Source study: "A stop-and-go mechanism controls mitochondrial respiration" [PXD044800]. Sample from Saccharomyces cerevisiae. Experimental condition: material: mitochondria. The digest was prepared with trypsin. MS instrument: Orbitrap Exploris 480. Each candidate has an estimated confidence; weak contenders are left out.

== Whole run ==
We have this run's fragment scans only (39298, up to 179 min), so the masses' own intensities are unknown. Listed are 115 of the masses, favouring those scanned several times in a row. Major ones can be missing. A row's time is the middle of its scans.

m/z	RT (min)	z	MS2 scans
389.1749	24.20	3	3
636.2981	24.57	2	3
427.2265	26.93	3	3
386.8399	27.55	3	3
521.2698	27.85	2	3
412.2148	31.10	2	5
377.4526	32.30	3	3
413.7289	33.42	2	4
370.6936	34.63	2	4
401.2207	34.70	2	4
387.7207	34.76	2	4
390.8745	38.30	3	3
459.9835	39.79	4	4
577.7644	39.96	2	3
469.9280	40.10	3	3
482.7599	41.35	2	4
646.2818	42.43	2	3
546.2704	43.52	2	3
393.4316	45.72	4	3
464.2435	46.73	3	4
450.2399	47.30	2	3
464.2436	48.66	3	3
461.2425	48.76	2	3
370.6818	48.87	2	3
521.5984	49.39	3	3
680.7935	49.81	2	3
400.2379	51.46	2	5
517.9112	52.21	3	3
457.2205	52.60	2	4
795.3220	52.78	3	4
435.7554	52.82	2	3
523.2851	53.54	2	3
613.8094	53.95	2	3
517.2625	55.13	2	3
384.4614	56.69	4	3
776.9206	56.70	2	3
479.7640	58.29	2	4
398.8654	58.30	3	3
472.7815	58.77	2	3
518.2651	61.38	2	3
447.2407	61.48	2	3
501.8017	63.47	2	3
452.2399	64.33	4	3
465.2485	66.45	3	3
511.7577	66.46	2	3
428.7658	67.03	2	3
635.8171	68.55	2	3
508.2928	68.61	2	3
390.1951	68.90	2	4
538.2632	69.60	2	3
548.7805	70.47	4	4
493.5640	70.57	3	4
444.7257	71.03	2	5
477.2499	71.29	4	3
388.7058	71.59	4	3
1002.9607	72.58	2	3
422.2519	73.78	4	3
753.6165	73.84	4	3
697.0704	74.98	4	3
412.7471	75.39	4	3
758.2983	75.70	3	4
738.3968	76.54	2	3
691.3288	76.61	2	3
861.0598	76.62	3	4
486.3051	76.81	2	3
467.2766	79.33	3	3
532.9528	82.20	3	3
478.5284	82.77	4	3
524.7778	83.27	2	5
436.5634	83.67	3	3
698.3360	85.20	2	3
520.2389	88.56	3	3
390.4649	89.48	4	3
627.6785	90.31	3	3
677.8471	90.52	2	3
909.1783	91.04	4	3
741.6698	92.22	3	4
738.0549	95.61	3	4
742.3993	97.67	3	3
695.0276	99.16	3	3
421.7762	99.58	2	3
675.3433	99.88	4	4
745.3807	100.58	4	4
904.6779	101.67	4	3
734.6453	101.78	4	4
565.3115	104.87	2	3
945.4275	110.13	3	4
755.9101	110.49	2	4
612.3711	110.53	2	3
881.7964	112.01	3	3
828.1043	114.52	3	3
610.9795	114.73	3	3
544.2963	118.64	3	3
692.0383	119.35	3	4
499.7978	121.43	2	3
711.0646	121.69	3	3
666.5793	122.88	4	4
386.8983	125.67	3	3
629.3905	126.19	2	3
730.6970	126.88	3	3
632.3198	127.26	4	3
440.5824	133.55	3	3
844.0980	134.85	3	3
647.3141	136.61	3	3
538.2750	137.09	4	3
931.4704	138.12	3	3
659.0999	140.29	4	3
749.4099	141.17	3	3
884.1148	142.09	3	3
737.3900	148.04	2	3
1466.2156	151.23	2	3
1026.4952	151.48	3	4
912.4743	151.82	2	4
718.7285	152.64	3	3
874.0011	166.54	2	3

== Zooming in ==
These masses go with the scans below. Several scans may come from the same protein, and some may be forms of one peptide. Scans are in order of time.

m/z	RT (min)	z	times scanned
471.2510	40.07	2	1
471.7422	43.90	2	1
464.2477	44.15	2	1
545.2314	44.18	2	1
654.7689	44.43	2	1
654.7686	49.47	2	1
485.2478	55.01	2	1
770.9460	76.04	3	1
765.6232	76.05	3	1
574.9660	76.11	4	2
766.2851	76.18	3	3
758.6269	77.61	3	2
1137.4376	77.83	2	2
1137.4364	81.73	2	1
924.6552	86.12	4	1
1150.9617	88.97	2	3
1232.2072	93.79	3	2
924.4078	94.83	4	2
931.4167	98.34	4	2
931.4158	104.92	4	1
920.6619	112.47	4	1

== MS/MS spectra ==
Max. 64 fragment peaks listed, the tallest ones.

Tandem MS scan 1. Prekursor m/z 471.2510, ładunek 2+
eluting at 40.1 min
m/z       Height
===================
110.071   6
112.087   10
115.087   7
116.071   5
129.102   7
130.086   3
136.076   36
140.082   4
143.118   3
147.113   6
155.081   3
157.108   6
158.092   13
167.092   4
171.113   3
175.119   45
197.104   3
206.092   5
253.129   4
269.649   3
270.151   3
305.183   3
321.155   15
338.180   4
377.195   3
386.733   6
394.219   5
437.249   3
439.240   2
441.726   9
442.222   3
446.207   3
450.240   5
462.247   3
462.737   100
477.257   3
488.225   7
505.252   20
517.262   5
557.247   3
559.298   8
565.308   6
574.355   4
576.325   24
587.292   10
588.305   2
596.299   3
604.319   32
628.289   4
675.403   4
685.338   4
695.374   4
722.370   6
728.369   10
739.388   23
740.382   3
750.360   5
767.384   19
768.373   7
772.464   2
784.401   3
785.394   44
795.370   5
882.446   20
Fragment assignments: y1 = 175.119, y2 = 338.180, y3 = 437.249, y4 = 565.308, y5 = 728.369, y6 = 785.394, b3 = 377.195, b4 = 505.252, b4++ = 253.129, b5 = 604.319, b6 = 767.384, y1-H2O = 157.108, y1-NH3 = 158.092, y2-NH3 = 321.155, y6-NH3 = 768.373, b2-NH3 = 197.104, b4-NH3 = 488.225, b5-NH3 = 587.292, b6-NH3 = 750.360, a4 = 477.257, a5 = 576.325, a6 = 739.388, p-H2O++ = 462.247, p-NH3++ = 462.737, Imm-R-NH3 = 112.087, Imm-Y = 136.076
Best hit: RGYQVYR [secure, 99%]
Protein: Cytochrome c1, heme protein, mitochondrial (CYT1, P07143)

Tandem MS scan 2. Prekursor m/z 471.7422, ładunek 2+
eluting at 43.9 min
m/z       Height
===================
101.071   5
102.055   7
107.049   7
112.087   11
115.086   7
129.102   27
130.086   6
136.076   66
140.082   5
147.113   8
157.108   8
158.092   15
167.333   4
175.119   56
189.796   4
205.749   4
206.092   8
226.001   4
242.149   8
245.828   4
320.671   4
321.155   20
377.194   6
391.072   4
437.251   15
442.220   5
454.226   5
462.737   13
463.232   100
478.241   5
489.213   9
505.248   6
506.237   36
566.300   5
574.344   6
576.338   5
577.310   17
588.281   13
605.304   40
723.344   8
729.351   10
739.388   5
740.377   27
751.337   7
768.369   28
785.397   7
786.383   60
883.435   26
Compared with scan 1, this peptide measures about 0.98 Da heavier. Recurring here: that scan's b3, y1 and y3. Moved by the same mass: that scan's b4 to 506.237, b5 to 605.304, b6 to 768.369, y4 to 566.300, y5 to 729.351.
Fragment assignments: y1 = 175.119, y3 = 437.251, y4 = 566.300, y5 = 729.351, y6 = 786.383, b3 = 377.194, b4 = 506.237, b5 = 605.304, b6 = 768.369, y1-H2O = 157.108, y1-NH3 = 158.092, y2-NH3 = 321.155, b4-NH3 = 489.213, b5-NH3 = 588.281, b6-NH3 = 751.337, a4 = 478.241, a5 = 577.310, a6 = 740.377, p-H2O++ = 462.737, p-NH3++ = 463.232, Imm-R-NH3 = 112.087, Imm-Y = 136.076
Best hit: RGYQ[+0.9840]VYR [secure, 99%]
Protein: Cytochrome c1, heme protein, mitochondrial (CYT1, P07143)

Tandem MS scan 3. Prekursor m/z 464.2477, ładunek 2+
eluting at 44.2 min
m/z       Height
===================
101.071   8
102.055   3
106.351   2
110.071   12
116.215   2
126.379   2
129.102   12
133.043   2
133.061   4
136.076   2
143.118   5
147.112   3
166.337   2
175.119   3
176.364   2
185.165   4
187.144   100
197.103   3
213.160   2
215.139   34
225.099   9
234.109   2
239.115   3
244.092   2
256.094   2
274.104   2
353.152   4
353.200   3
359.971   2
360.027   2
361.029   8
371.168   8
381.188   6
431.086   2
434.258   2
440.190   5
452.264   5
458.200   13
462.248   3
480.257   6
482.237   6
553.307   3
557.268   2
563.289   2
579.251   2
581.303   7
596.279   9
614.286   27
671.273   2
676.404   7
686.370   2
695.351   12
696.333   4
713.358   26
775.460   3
Fragment assignments: y1 = 133.061, y2 = 234.109, y3 = 371.168, y4 = 458.200, y5 = 557.268, y6 = 614.286, y7 = 713.358, b2 = 215.139, y4-H2O = 440.190, y6-H2O = 596.279, y7-H2O = 695.351, y7-NH3 = 696.333, a2 = 187.144, internal LV-CO = 185.165, internal SH-CO = 197.103, internal LV = 213.160, internal SH = 225.099, internal HT = 239.115, internal GVSH = 381.188, Imm-H = 110.071
Best hit: TLVGVSHTN [secure, 99%]
Protein: Cytochrome c1, heme protein, mitochondrial (CYT1, P07143)

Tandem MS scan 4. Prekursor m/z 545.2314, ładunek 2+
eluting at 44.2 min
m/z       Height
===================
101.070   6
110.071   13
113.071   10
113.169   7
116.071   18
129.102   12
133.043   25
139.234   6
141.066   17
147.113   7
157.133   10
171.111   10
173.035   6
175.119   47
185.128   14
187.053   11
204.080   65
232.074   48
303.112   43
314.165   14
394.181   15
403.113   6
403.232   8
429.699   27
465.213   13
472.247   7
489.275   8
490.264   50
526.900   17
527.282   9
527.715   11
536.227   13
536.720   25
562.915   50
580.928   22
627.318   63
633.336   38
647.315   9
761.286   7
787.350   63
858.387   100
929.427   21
Fragment assignments: y1 = 175.119, y3 = 403.232, y4 = 490.264, y5 = 627.318, y5++ = 314.165, y6 = 787.350, y6++ = 394.181, y7 = 858.387, y7++ = 429.699, y8 = 929.427, y8++ = 465.213, b2 = 232.074, b3 = 303.112, y4-H2O = 472.247, a1 = 133.043, a2 = 204.080, p-H2O++ = 536.227, p-NH3++ = 536.720, Imm-H = 110.071
Best hit: C[+57.0215]AAC[+57.0215]HSLDR [secure, 99%]
Protein: Cytochrome c1, heme protein, mitochondrial (CYT1, P07143)

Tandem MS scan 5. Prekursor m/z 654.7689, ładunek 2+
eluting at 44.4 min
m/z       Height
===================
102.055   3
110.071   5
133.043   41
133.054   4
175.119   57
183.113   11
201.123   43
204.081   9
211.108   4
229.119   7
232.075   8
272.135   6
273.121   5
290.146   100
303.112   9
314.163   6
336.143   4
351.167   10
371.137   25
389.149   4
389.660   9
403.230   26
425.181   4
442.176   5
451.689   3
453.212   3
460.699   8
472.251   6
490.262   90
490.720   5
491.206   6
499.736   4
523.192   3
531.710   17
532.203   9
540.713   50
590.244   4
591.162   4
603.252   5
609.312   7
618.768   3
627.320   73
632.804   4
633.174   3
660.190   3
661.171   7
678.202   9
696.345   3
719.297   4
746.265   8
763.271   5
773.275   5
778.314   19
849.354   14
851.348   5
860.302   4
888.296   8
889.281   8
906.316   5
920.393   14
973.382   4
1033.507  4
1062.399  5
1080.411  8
Compared with scan 4, the neutral mass is about 219.08 Da heavier. Shared peaks include that scan's y1, y3, y4, y5 and y5++.
Fragment assignments: y1 = 175.119, y2 = 290.146, y3 = 403.230, y4 = 490.262, y5 = 627.320, y5++ = 314.163, y6 = 778.314, y6++ = 389.660, y7 = 849.354, y7++ = 425.181, y8 = 920.393, y8++ = 460.699, y9 = 1080.411, y9++ = 540.713, y10++ = 590.244, b2 = 229.119, b3 = 389.149, b8 = 906.316, y2-H2O = 272.135, y2-NH3 = 273.121, y4-H2O = 472.251, y5-H2O = 609.312, y8-H2O++ = 451.689, y9-H2O = 1062.399, y9-H2O++ = 531.710, y9-NH3++ = 532.203, b2-H2O = 211.108, b3-H2O = 371.137, b4-H2O = 442.176, b8-H2O = 888.296, a1 = 102.055, a2 = 201.123, internal C[+57.0215]A-CO = 204.081, internal C[+57.0215]A = 232.075, internal C[+57.0215]AA = 303.112, internal HSLD = 453.212, Imm-H = 110.071, Imm-C(cam) = 133.043
Best hit: EVC[+57.0215]AAC[+47.9847]HSLDR [probable, 90%]
Protein: Cytochrome c1, heme protein, mitochondrial (CYT1, P07143)

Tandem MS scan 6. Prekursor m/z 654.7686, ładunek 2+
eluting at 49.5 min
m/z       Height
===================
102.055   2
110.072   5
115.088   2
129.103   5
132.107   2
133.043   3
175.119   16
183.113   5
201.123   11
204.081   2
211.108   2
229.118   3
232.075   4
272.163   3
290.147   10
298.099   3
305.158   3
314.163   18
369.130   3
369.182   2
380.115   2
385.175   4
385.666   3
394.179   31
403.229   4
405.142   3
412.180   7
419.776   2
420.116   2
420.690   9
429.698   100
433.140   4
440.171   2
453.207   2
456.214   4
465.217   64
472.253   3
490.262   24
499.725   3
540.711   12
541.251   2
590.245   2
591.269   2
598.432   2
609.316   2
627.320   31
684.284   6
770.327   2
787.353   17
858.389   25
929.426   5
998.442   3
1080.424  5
The same precursor as scan 5, but 5 min later. A modification may sit on another residue here, which would move the fragments between the two sites. The peaks in common include scan 5's y2, y3, y4, y5, y5++, y9, y9++ and y10++.
Fragment assignments: y1 = 175.119, y2 = 290.147, y3 = 403.229, y4 = 490.262, y5 = 627.320, y5++ = 314.163, y6 = 787.353, y6++ = 394.179, y7 = 858.389, y7++ = 429.698, y8 = 929.426, y8++ = 465.217, y9 = 1080.424, y9++ = 540.711, y10++ = 590.245, b2 = 229.118, b3 = 380.115, y4-H2O = 472.253, y5-H2O = 609.316, y5-H2O++ = 305.158, y6-NH3 = 770.327, y6-H2O++ = 385.175, y6-NH3++ = 385.666, y7-H2O++ = 420.690, y8-H2O++ = 456.214, b2-H2O = 211.108, b4-H2O = 433.140, a1 = 102.055, a2 = 201.123, internal AC[+57.0215]-CO = 204.081, internal AC[+57.0215] = 232.075, internal C[+57.0215]H = 298.099, internal AAC[+57.0215]H = 440.171, internal HSLD = 453.207, Imm-H = 110.072, Imm-C(cam) = 133.043
Best hit: EVC[+47.9847]AAC[+57.0215]HSLDR [probable, 90%]
Protein: Cytochrome c1, heme protein, mitochondrial (CYT1, P07143)

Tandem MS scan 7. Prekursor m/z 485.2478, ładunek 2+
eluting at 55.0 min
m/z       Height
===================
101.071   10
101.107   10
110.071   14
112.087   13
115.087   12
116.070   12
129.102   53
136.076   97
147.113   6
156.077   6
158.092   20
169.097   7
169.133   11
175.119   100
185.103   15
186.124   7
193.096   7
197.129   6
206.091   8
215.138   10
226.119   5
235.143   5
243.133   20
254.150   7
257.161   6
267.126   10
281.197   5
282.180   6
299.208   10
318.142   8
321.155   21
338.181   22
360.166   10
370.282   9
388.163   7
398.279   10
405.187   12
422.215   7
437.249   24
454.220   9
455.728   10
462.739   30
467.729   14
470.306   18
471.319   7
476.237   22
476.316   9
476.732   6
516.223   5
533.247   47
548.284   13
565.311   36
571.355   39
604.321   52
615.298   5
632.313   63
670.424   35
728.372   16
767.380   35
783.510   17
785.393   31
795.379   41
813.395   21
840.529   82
Compared with scan 1, this peptide measures about 27.99 Da heavier. The peaks in common include that scan's y1, y2, y3, y4, y5 and y6. Shifted by that mass, divided by the ion's charge: scan 1's b3 to 405.187, b4 to 533.247, b4++ to 267.126, b5 to 632.313, b6 to 795.379.
Fragment assignments: y1 = 175.119, y2 = 338.181, y3 = 437.249, y4 = 565.311, y5 = 728.372, y6 = 785.393, b1 = 185.103, b3 = 405.187, b4 = 533.247, b4++ = 267.126, b5 = 632.313, b6 = 795.379, y1-NH3 = 158.092, y2-NH3 = 321.155, y4-NH3 = 548.284, b3-NH3 = 388.163, b4-NH3 = 516.223, a5 = 604.321, a6 = 767.380, p-NH3++ = 476.732, Imm-Q = 101.071, Imm-R-NH3 = 112.087, Imm-Y = 136.076
Best hit: [+27.9949]-RGYQVYR [probable, 90%]
Protein: Cytochrome c1, heme protein, mitochondrial (CYT1, P07143)

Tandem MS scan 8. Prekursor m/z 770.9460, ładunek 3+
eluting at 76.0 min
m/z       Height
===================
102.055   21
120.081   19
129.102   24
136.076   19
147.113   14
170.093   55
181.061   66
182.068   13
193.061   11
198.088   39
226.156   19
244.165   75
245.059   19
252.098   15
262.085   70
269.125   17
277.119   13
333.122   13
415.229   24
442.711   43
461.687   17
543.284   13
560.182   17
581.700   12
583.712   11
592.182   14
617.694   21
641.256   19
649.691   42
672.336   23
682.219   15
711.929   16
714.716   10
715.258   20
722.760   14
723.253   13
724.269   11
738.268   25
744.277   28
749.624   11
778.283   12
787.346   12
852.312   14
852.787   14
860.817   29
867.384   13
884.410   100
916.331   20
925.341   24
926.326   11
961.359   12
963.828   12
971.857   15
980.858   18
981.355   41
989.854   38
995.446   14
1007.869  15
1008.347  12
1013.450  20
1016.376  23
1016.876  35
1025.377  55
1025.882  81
Fragment assignments: y1 = 147.113, y2 = 244.165, y4 = 415.229, y5 = 543.284, y6 = 672.336, y7 = 787.346, y8 = 884.410, y8++ = 442.711, y9 = 1013.450, y10++ = 583.712, y12++ = 722.760, y14++ = 860.817, y15++ = 925.341, y16++ = 989.854, y17++ = 1025.377, b2 = 262.085, b3 = 333.122, b6 = 738.268, y1-H2O = 129.102, y2-H2O = 226.156, y8-NH3 = 867.384, y9-H2O = 995.446, y13-H2O++ = 778.283, y14-NH3++ = 852.312, y15-H2O++ = 916.331, y16-H2O++ = 980.858, y16-NH3++ = 981.355, y17-H2O++ = 1016.376, y17-NH3++ = 1016.876, b2-CH4SO = 198.088, b2-NH3 = 245.059, b3-CH4SO = 269.125, internal EF = 277.119, internal PDEQGN = 641.256, Imm-E = 102.055, Imm-F = 120.081, Imm-Y = 136.076, y17++ 13C = 1025.882
Best hit: NM[+15.9949]AEEFEYDDEPDEQGNPK with a calcium ion in place of two protons (+37.947 Da) (unlocalised) [probable, 90%]
Protein: Cytochrome c1, heme protein, mitochondrial (CYT1, P07143)

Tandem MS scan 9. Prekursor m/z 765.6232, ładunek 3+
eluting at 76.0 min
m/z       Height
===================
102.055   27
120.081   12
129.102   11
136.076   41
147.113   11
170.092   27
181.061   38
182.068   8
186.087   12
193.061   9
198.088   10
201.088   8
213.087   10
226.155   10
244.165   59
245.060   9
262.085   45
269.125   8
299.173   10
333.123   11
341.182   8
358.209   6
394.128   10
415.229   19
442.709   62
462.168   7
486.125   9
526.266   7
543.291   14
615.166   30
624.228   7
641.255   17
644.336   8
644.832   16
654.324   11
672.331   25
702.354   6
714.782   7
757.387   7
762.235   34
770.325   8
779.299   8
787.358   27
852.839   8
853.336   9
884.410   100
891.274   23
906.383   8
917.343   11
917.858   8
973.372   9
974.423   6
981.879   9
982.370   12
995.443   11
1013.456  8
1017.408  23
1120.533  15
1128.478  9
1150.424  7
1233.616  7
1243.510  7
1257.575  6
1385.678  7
Compared with scan 8, this peptide measures about 15.97 Da lighter. Shared peaks include that scan's y2, y4, y5, y6, y7, y8, y8++ and y9. Shifted by that mass, divided by the ion's charge: that scan's y14++ to 852.839, y16++ to 981.879, y17++ to 1017.408.
Fragment assignments: y1 = 147.113, y2 = 244.165, y3 = 358.209, y4 = 415.229, y5 = 543.291, y6 = 672.331, y7 = 787.358, y8 = 884.410, y8++ = 442.709, y9 = 1013.456, y10 = 1128.478, y11 = 1243.510, y13++ = 779.299, y14++ = 852.839, y16++ = 981.879, y17++ = 1017.408, b2 = 262.085, b3 = 333.123, b4 = 462.168, y1-H2O = 129.102, y2-H2O = 226.155, y3-NH3 = 341.182, y5-NH3 = 526.266, y6-H2O = 654.324, y7-NH3 = 770.325, y9-H2O = 995.443, y16-NH3++ = 973.372, b2-CH4SO = 198.088, b2-NH3 = 245.060, b3-CH4SO = 269.125, internal QG = 186.087, internal AE = 201.088, internal PD = 213.087, internal YDD = 394.128, internal PDEQGN = 641.255, Imm-E = 102.055, Imm-F = 120.081, Imm-Y = 136.076, y14++ 13C = 853.336
Best hit: NM[+15.9949]AEEFEYDDEPDEQGNPK with a sodium ion in place of a proton (+21.982 Da); the site is not settled [probable, 90%]
Protein: Cytochrome c1, heme protein, mitochondrial (CYT1, P07143)

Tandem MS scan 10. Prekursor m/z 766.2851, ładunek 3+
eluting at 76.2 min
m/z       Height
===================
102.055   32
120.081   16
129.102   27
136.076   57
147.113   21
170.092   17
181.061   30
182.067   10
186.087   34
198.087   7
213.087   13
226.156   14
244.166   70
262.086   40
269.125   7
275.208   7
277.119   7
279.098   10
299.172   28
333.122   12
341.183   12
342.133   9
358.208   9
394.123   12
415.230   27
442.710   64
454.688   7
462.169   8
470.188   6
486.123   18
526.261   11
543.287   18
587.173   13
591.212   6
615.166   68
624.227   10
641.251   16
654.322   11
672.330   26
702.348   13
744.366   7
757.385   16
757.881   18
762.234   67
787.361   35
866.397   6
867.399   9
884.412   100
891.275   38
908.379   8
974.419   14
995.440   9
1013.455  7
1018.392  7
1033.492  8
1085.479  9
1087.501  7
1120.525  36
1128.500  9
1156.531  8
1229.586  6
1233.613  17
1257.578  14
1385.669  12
Compared with scan 9, this peptide measures about 1.99 Da heavier. Recurring here: scan 9's y3, y4, y5, y6, y7, y8, y8++ and y9. Moved by the same mass, divided by the ion's charge: that scan's y17++ to 1018.392.
Fragment assignments: y1 = 147.113, y2 = 244.166, y3 = 358.208, y4 = 415.230, y5 = 543.287, y6 = 672.330, y7 = 787.361, y8 = 884.412, y8++ = 442.710, y9 = 1013.455, y17++ = 1018.392, b2 = 262.086, b3 = 333.122, b4 = 462.169, b5 = 615.166, b6 = 762.234, b7 = 891.275, y1-H2O = 129.102, y2-H2O = 226.156, y3-NH3 = 341.183, y5-NH3 = 526.261, y6-H2O = 654.322, y8-H2O = 866.397, y9-H2O = 995.440, b2-CH4SO = 198.087, b3-CH4SO = 269.125, a5 = 587.173, internal QG = 186.087, internal PD = 213.087, internal FE = 277.119, internal YD = 279.098, internal YDD = 394.123, internal PDEQ = 470.188, internal PDEQGN = 641.251, Imm-E = 102.055, Imm-F = 120.081, Imm-Y = 136.076
Best hit: NM[+15.9949]AEEFEYDDEPDEQGNPK + an aluminium ion in place of three protons (+23.958 Da) (site open) [probable, 90%]
Protein: Cytochrome c1, heme protein, mitochondrial (CYT1, P07143)

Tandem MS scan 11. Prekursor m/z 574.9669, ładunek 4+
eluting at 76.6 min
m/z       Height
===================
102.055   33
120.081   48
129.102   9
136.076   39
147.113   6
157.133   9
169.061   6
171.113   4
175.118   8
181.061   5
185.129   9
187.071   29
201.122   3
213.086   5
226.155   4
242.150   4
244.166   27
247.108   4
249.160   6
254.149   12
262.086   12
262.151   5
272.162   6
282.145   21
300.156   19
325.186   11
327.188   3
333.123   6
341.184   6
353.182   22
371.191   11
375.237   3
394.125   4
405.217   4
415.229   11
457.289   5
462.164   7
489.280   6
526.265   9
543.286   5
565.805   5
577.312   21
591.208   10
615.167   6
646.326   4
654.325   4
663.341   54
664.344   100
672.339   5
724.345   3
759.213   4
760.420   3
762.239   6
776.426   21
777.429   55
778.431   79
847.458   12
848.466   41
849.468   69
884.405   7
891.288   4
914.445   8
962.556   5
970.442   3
Same neutral mass as scan 10, in a different charge state and at about the same time. The peaks in common include scan 10's b6, b7, y1, y2, y4, y5, y6 and y8.
Fragment assignments: y1 = 147.113, y2 = 244.166, y4 = 415.229, y5 = 543.286, y6 = 672.339, y8 = 884.405, b2 = 262.086, b3 = 333.123, b4 = 462.164, b5 = 615.167, b6 = 762.239, b7 = 891.288, y1-H2O = 129.102, y2-H2O = 226.155, y3-NH3 = 341.184, y5-NH3 = 526.265, y6-H2O = 654.325, internal YDD = 394.125, Imm-E = 102.055, Imm-F = 120.081, Imm-Y = 136.076
Best hit: NM[+15.9949]AEEFEYDDEPDEQGNPK plus an aluminium ion in place of three protons (+23.958 Da), site not determined [probable, 90%]
Protein: Cytochrome c1, heme protein, mitochondrial (CYT1, P07143)

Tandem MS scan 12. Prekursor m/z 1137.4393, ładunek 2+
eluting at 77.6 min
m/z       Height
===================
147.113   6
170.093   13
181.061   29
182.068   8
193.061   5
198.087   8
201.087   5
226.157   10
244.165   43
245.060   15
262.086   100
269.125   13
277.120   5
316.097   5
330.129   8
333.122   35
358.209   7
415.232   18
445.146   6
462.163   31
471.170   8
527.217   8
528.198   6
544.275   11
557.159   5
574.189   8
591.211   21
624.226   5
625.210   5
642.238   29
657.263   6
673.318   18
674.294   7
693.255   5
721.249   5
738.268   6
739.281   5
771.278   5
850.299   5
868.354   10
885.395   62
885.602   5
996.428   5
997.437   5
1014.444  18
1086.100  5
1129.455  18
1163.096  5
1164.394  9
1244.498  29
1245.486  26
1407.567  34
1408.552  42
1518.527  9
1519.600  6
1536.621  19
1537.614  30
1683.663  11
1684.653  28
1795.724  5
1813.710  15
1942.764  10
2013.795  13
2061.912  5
Compared with scan 9, this peptide measures about 20.98 Da lighter. Recurring here: that scan's b2, b3, b4, y1, y2, y3 and y4.
Fragment assignments: y1 = 147.113, y2 = 244.165, y3 = 358.209, y4 = 415.232, y5 = 544.275, y6 = 673.318, y8 = 885.395, y9 = 1014.444, y10 = 1129.455, y11 = 1244.498, y12 = 1407.567, y13 = 1536.621, y14 = 1683.663, b2 = 262.086, b3 = 333.122, b4 = 462.163, b5 = 591.211, b6 = 738.268, y2-H2O = 226.157, y8-NH3 = 868.354, y9-H2O = 996.428, y13-NH3 = 1519.600, b2-CH4SO = 198.087, b2-NH3 = 245.060, b3-CH4SO = 269.125, b3-NH3 = 316.097, b4-NH3 = 445.146, b5-NH3 = 574.189, b6-NH3 = 721.249, b7-NH3 = 850.299, internal AE = 201.087, internal EF = 277.120, internal AEE = 330.129, internal EPDE = 471.170, internal PDEQ[+0.9840]G = 528.198, internal PDEQ[+0.9840]GN = 642.238, y9-H2O 13C = 997.437, y13 13C = 1537.614
Best hit: NM[+15.9949]AEEFEYDDEPDEQ[+0.9840]GNPK [secure, 99%]
Protein: Cytochrome c1, heme protein, mitochondrial (CYT1, P07143)

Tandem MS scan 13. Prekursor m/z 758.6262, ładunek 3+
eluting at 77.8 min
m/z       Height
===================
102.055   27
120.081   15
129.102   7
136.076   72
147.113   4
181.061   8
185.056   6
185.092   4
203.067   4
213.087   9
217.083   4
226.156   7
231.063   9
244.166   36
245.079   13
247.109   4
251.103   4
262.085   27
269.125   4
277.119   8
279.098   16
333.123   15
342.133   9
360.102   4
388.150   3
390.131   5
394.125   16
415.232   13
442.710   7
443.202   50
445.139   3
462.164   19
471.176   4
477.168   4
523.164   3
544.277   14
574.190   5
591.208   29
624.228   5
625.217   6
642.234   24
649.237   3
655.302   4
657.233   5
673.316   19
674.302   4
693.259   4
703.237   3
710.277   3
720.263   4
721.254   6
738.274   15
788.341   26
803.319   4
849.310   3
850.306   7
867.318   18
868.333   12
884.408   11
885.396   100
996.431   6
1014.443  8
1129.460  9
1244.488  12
The same neutral mass as scan 12, in a different charge state and at about the same time. Recurring here: scan 12's y2, y4, y5, y6, y8, y9, y10 and y11.
Fragment assignments: y1 = 147.113, y2 = 244.166, y4 = 415.232, y5 = 544.277, y6 = 673.316, y7 = 788.341, y8 = 885.396, y8++ = 443.202, y9 = 1014.443, y10 = 1129.460, y11 = 1244.488, b2 = 262.085, b3 = 333.123, b4 = 462.164, b5 = 591.208, b6 = 738.274, b7 = 867.318, y1-H2O = 129.102, y2-H2O = 226.156, y6-H2O = 655.302, y9-H2O = 996.431, b3-CH4SO = 269.125, b4-NH3 = 445.139, b5-NH3 = 574.190, b6-H2O = 720.263, b6-NH3 = 721.254, b7-CH4SO = 803.319, b7-H2O = 849.310, a6 = 710.277, internal PD-CO = 185.092, internal DD-CO = 203.067, internal PD = 213.087, internal DE-CO = 217.083, internal DD = 231.063, internal DE = 245.079, internal YD-CO = 251.103, internal EF = 277.119, internal YD = 279.098, internal DEP = 342.133, internal DDE = 360.102, internal YDD = 394.125, internal EPDE = 471.176, internal M[+15.9949]AEE = 477.168, internal EYDD = 523.164, internal PDEQ[+0.9840]GN = 642.234, Imm-E = 102.055, Imm-F = 120.081, Imm-Y = 136.076
Best hit: NM[+15.9949]AEEFEYDDEPDEQ[+0.9840]GNPK [probable, 95%]
Protein: Cytochrome c1, heme protein, mitochondrial (CYT1, P07143)

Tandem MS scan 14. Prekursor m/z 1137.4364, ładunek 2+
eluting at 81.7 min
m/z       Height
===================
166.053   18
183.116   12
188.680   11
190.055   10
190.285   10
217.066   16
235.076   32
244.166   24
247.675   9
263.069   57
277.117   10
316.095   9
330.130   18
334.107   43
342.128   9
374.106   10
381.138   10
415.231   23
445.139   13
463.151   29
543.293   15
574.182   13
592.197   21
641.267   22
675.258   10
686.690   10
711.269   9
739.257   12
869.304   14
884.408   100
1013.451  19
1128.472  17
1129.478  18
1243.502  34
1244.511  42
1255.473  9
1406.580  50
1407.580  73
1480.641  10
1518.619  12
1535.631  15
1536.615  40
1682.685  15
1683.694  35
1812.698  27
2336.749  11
Against scan 9, this peptide measures about 20.99 Da lighter. The peaks in common include scan 9's y2, y4, y5, y8, y9, y10 and y11.
Fragment assignments: y2 = 244.166, y4 = 415.231, y5 = 543.293, y8 = 884.408, y9 = 1013.451, y10 = 1128.472, y11 = 1243.502, y12 = 1406.580, y13 = 1535.631, y14 = 1682.685, b2 = 263.069, b3 = 334.107, b4 = 463.151, b5 = 592.197, b6 = 739.257, b3-H2O = 316.095, b4-H2O = 445.139, b5-H2O = 574.182, b6-CH4SO = 675.258, a2 = 235.076, a6 = 711.269, internal EF = 277.117, internal AEE = 330.130, internal DEP = 342.128, y10 13C = 1129.478, y11 13C = 1244.511, y12 13C = 1407.580
Best hit: N[+0.9840]M[+15.9949]AEEFEYDDEPDEQGNPK [secure, 99%]
Protein: Cytochrome c1, heme protein, mitochondrial (CYT1, P07143)

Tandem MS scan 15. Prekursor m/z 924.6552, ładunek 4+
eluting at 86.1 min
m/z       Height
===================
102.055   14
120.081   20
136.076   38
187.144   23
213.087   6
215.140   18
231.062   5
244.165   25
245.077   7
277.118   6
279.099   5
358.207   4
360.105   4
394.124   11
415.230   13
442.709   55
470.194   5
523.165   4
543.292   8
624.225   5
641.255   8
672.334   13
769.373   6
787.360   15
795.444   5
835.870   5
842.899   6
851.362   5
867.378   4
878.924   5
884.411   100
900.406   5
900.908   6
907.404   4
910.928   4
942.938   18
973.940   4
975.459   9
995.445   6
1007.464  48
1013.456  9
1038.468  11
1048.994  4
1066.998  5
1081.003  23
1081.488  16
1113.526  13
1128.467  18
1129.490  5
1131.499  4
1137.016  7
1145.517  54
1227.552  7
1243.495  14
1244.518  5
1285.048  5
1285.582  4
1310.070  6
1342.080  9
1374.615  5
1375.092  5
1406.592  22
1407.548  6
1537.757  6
Relative to scan 12, the neutral mass is about 1421.73 Da heavier. The peaks in common include that scan's y2, y3 and y4.
Fragment assignments: y2 = 244.165, y3 = 358.207, y4 = 415.230, y5 = 543.292, y6 = 672.334, y7 = 787.360, y8 = 884.411, y8++ = 442.709, y9 = 1013.456, y10 = 1128.467, y11 = 1243.495, y12 = 1406.592, b2 = 215.140, b8 = 795.444, b14 = 1537.757, b14++ = 769.373, b15++ = 842.899, b17++ = 942.938, b18++ = 1007.464, b19++ = 1081.003, b20++ = 1145.517, b23++ = 1342.080, y8-NH3 = 867.378, y9-H2O = 995.445, b20-NH3++ = 1137.016, a2 = 187.144, internal PD = 213.087, internal DD = 231.062, internal DE = 245.077, internal EF = 277.118, internal YD = 279.099, internal DDE = 360.105, internal YDD = 394.124, internal EYDD = 523.165, internal PDEQGN = 641.255, Imm-E = 102.055, Imm-F = 120.081, Imm-Y = 136.076
Best hit: TLVGVSHTNEEVRN[+0.9840]M[+15.9949]AEEFEYDDEPDEQGNPK [favoured, 65%] / TLVGVSHTN[+0.9840]EEVRNM[+15.9949]AEEFEYDDEPDEQGNPK [outside chance, 30%]
Protein: Cytochrome c1, heme protein, mitochondrial (CYT1, P07143)

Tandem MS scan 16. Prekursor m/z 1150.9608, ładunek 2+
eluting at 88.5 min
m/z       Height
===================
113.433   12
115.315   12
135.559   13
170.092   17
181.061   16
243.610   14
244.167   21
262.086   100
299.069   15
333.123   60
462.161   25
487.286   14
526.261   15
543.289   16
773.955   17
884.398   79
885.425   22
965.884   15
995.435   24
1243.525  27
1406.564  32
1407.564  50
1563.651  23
Fragment assignments: no ion series assigned
Best hit: unassigned

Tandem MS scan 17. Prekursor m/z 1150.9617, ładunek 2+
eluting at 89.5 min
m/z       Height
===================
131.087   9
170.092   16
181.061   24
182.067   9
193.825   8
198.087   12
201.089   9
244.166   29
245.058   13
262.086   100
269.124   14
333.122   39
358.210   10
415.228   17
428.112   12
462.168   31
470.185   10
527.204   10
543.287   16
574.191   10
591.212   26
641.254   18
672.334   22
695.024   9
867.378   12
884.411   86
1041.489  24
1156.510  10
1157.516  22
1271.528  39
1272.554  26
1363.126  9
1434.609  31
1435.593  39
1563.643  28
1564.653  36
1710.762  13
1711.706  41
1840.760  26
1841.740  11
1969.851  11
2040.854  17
Fragment assignments: no ion series assigned
Best hit: none found

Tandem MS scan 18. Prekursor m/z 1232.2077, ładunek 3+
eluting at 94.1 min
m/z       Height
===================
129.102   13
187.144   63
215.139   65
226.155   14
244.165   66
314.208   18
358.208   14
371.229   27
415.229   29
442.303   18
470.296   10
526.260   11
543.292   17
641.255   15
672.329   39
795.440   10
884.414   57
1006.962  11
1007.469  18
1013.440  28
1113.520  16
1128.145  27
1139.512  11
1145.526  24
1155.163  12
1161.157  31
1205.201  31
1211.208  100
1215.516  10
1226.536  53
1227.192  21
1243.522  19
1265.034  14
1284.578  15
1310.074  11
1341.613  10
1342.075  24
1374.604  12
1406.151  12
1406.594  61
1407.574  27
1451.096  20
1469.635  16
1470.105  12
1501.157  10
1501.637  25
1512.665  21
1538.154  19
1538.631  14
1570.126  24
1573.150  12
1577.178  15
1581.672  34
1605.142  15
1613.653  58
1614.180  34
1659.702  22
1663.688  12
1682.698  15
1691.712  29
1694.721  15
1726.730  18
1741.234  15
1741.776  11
Relative to scan 8, this peptide measures about 1383.79 Da heavier. Shared peaks include scan 8's y2, y4, y5, y6, y8 and y9.
Fragment assignments: y2 = 244.165, y3 = 358.208, y4 = 415.229, y5 = 543.292, y6 = 672.329, y8 = 884.414, y9 = 1013.440, y11 = 1243.522, y12 = 1406.594, y14 = 1682.698, b2 = 215.139, b3 = 314.208, b4 = 371.229, b5 = 470.296, b8 = 795.440, b18++ = 1006.962, b21++ = 1226.536, y1-H2O = 129.102, y2-H2O = 226.155, y5-NH3 = 526.260, a2 = 187.144, a5 = 442.303, internal PDEQGN = 641.255, b18++ 13C = 1007.469
Best hit: TLVGVSHTNEEVRNM[+15.9949]AEEFEYDDEPDEQGNPK [probable, 90%]
Protein: Cytochrome c1, heme protein, mitochondrial (CYT1, P07143)

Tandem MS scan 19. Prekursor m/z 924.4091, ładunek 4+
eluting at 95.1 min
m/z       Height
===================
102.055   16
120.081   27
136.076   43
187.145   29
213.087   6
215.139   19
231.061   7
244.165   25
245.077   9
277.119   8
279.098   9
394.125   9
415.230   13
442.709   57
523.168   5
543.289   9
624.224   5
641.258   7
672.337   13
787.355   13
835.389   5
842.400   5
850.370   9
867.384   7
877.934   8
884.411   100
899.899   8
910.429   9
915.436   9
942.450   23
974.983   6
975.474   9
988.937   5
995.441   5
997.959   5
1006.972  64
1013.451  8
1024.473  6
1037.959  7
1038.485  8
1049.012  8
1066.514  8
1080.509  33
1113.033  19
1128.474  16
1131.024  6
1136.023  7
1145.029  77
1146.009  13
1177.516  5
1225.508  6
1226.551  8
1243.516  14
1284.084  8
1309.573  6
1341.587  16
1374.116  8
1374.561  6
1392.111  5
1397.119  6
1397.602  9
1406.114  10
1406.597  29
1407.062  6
Same neutral mass as scan 18, at another charge. Shared peaks include that scan's y2, y4, y5, y6, y8, y9, y11 and y12.
Fragment assignments: y2 = 244.165, y4 = 415.230, y5 = 543.289, y6 = 672.337, y7 = 787.355, y8 = 884.411, y8++ = 442.709, y9 = 1013.451, y10 = 1128.474, y11 = 1243.516, y12 = 1406.597, b2 = 215.139, b15++ = 842.400, b16++ = 877.934, b17++ = 942.450, b18++ = 1006.972, b19++ = 1080.509, b20++ = 1145.029, b21++ = 1226.551, b22++ = 1284.084, b23++ = 1341.587, b24++ = 1406.114, y8-NH3 = 867.384, y9-H2O = 995.441, y11-H2O = 1225.508, b18-H2O++ = 997.959, b20-H2O++ = 1136.023, b24-H2O++ = 1397.119, b24-NH3++ = 1397.602, a2 = 187.145, internal PD = 213.087, internal DD = 231.061, internal DE = 245.077, internal EF = 277.119, internal YD = 279.098, internal YDD = 394.125, internal EYDD = 523.168, Imm-E = 102.055, Imm-F = 120.081, Imm-Y = 136.076
Best hit: TLVGVSHTNEEVRNM[+15.9949]AEEFEYDDEPDEQGNPK [secure, 99%]
Protein: Cytochrome c1, heme protein, mitochondrial (CYT1, P07143)

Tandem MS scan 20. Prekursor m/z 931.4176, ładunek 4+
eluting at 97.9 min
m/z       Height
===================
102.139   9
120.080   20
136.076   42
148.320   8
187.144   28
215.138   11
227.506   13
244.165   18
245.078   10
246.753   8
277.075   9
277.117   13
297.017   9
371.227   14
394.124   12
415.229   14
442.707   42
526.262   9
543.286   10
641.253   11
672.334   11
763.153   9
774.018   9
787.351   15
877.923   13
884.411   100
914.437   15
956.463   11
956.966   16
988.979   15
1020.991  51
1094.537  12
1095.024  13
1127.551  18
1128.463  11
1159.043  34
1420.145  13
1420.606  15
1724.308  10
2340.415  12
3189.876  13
Fragment assignments: y2 = 244.165, y4 = 415.229, y5 = 543.286, y6 = 672.334, y7 = 787.351, y8 = 884.411, y8++ = 442.707, y10 = 1128.463, b2 = 215.138, b4 = 371.227, b17++ = 956.463, b18++ = 1020.991, b19++ = 1094.537, b20++ = 1159.043, b24++ = 1420.145, y5-NH3 = 526.262, a2 = 187.144, internal DE = 245.078, internal EF = 277.117, internal YDD = 394.124, internal PDEQGN = 641.253, Imm-F = 120.080, Imm-Y = 136.076, b17++ 13C = 956.966
Best hit: TLVGVSHTNE[+14.0157]E[+14.0157]VRNM[+15.9949]AEEFEYDDEPDEQGNPK [outside chance, 5%] / TLVGVSHTNE[+14.0157]EVRNM[+15.9949]AE[+14.0157]EFEYDDEPDEQGNPK [outside chance, 5%] / TLVGVSHTNEE[+14.0157]VRNM[+15.9949]AE[+14.0157]EFEYDDEPDEQGNPK [outside chance, 5%] / TLVGVSHTNEEVRNM[+15.9949]AE[+14.0157]E[+14.0157]FEYDDEPDEQGNPK [outside chance, 5%]
Protein: Cytochrome c1, heme protein, mitochondrial (CYT1, P07143), if the peptide is right

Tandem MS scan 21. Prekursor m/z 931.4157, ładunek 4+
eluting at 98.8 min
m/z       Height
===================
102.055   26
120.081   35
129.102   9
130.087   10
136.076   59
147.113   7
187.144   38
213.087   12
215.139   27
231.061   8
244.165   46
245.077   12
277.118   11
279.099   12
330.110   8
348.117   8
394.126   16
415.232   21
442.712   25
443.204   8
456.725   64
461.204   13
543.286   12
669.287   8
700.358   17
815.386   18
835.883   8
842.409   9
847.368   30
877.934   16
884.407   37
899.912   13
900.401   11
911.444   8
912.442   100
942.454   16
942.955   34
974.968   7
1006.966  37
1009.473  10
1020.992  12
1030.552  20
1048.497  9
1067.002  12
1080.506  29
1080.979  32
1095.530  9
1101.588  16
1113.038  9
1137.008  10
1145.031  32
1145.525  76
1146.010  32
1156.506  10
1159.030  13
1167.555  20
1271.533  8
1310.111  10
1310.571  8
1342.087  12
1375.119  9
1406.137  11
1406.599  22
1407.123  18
Fragment assignments: no ion series assigned
Best hit: unassigned

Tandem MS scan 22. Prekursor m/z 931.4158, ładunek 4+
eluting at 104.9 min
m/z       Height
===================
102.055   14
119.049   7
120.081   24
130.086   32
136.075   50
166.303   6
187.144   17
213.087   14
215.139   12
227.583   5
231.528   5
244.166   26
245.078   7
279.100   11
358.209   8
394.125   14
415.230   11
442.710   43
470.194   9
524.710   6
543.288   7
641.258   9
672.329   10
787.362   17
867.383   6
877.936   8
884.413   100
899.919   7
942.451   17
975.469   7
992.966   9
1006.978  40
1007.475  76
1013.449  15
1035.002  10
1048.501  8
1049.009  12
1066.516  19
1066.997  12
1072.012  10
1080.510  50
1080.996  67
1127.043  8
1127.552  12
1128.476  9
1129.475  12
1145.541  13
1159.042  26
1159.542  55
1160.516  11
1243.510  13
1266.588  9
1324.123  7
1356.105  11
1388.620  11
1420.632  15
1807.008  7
Fragment assignments: no ion series assigned
Best hit: not identified

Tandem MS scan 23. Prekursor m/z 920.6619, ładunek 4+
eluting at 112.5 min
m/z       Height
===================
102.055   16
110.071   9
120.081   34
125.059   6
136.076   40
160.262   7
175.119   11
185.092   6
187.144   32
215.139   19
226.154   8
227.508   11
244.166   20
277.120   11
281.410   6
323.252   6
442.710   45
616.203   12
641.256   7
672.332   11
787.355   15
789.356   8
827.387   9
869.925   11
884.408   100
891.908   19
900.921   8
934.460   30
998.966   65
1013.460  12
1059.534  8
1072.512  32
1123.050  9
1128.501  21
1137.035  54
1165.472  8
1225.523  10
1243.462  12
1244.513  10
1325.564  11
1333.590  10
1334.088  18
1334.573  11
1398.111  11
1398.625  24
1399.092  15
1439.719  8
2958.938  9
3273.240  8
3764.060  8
Fragment assignments: y2 = 244.166, y6 = 672.332, y7 = 787.355, y8 = 884.408, y8++ = 442.710, y9 = 1013.460, y10 = 1128.501, b2 = 215.139, b16++ = 869.925, b17++ = 934.460, b18++ = 998.966, b19++ = 1072.512, b20++ = 1137.035, b23++ = 1333.590, b24++ = 1398.111, y2-H2O = 226.154, a2 = 187.144, internal EF = 277.120, internal PDEQGN = 641.256, Imm-E = 102.055, Imm-H = 110.071, Imm-F = 120.081, Imm-Y = 136.076, b23++ 13C = 1334.088, b24++ 13C = 1398.625
Best hit: TLVGVSHTNEEVRNMAEEFEYDDEPDEQGNPK picked at isotope +1 [probable, 90%]
Protein: Cytochrome c1, heme protein, mitochondrial (CYT1, P07143)

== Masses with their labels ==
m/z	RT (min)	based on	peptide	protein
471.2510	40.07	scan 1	RGYQVYR	CYT1
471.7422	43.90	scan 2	RGYQ[+0.9840]VYR	CYT1
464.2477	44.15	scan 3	TLVGVSHTN	CYT1
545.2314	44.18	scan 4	C[+57.0215]AAC[+57.0215]HSLDR	CYT1
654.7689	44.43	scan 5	EVC[+57.0215]AAC[+47.9847]HSLDR	CYT1
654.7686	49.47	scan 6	EVC[+47.9847]AAC[+57.0215]HSLDR	CYT1
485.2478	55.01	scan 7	[+27.9949]-RGYQVYR	CYT1
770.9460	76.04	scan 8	NM[+15.9949]AEEFEYDDEPDEQGNPK plus a calcium ion in place of two protons (+37.947 Da), site not determined	CYT1
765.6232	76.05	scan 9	NM[+15.9949]AEEFEYDDEPDEQGNPK plus a sodium ion in place of a proton (+21.982 Da), site not determined	CYT1
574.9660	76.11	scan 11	NM[+15.9949]AEEFEYDDEPDEQGNPK plus an aluminium ion in place of three protons (+23.958 Da), site not determined	CYT1
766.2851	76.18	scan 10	NM[+15.9949]AEEFEYDDEPDEQGNPK, carrying an aluminium ion in place of three protons (+23.958 Da) at an undetermined site	CYT1
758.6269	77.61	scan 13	NM[+15.9949]AEEFEYDDEPDEQ[+0.9840]GNPK	CYT1
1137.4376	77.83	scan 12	NM[+15.9949]AEEFEYDDEPDEQ[+0.9840]GNPK	CYT1
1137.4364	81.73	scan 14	N[+0.9840]M[+15.9949]AEEFEYDDEPDEQGNPK	CYT1
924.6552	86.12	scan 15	TLVGVSHTNEEVRN[+0.9840]M[+15.9949]AEEFEYDDEPDEQGNPK (site uncertain)	CYT1
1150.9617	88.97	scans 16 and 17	unknown	-
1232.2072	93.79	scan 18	TLVGVSHTNEEVRNM[+15.9949]AEEFEYDDEPDEQGNPK	CYT1
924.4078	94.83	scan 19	TLVGVSHTNEEVRNM[+15.9949]AEEFEYDDEPDEQGNPK	CYT1
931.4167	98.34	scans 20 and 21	TLVGVSHTNE[+14.0157]E[+14.0157]VRNM[+15.9949]AEEFEYDDEPDEQGNPK (only a guess)	CYT1, if the peptide is right
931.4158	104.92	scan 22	unknown	-
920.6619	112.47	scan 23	TLVGVSHTNEEVRNMAEEFEYDDEPDEQGNPK picked at isotope +1	CYT1

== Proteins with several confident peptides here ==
- Scans 1, 2, 3, 4, 5, 6, 7, 8, 9, 10, 11, 12, 13, 14, 15, 18, 19 and 23: 6 peptides of Cytochrome c1, heme protein, mitochondrial (CYT1, P07143). These scans cover residues 92-109 and 114-145 of its 309 residues. Scan 20 may belong here too.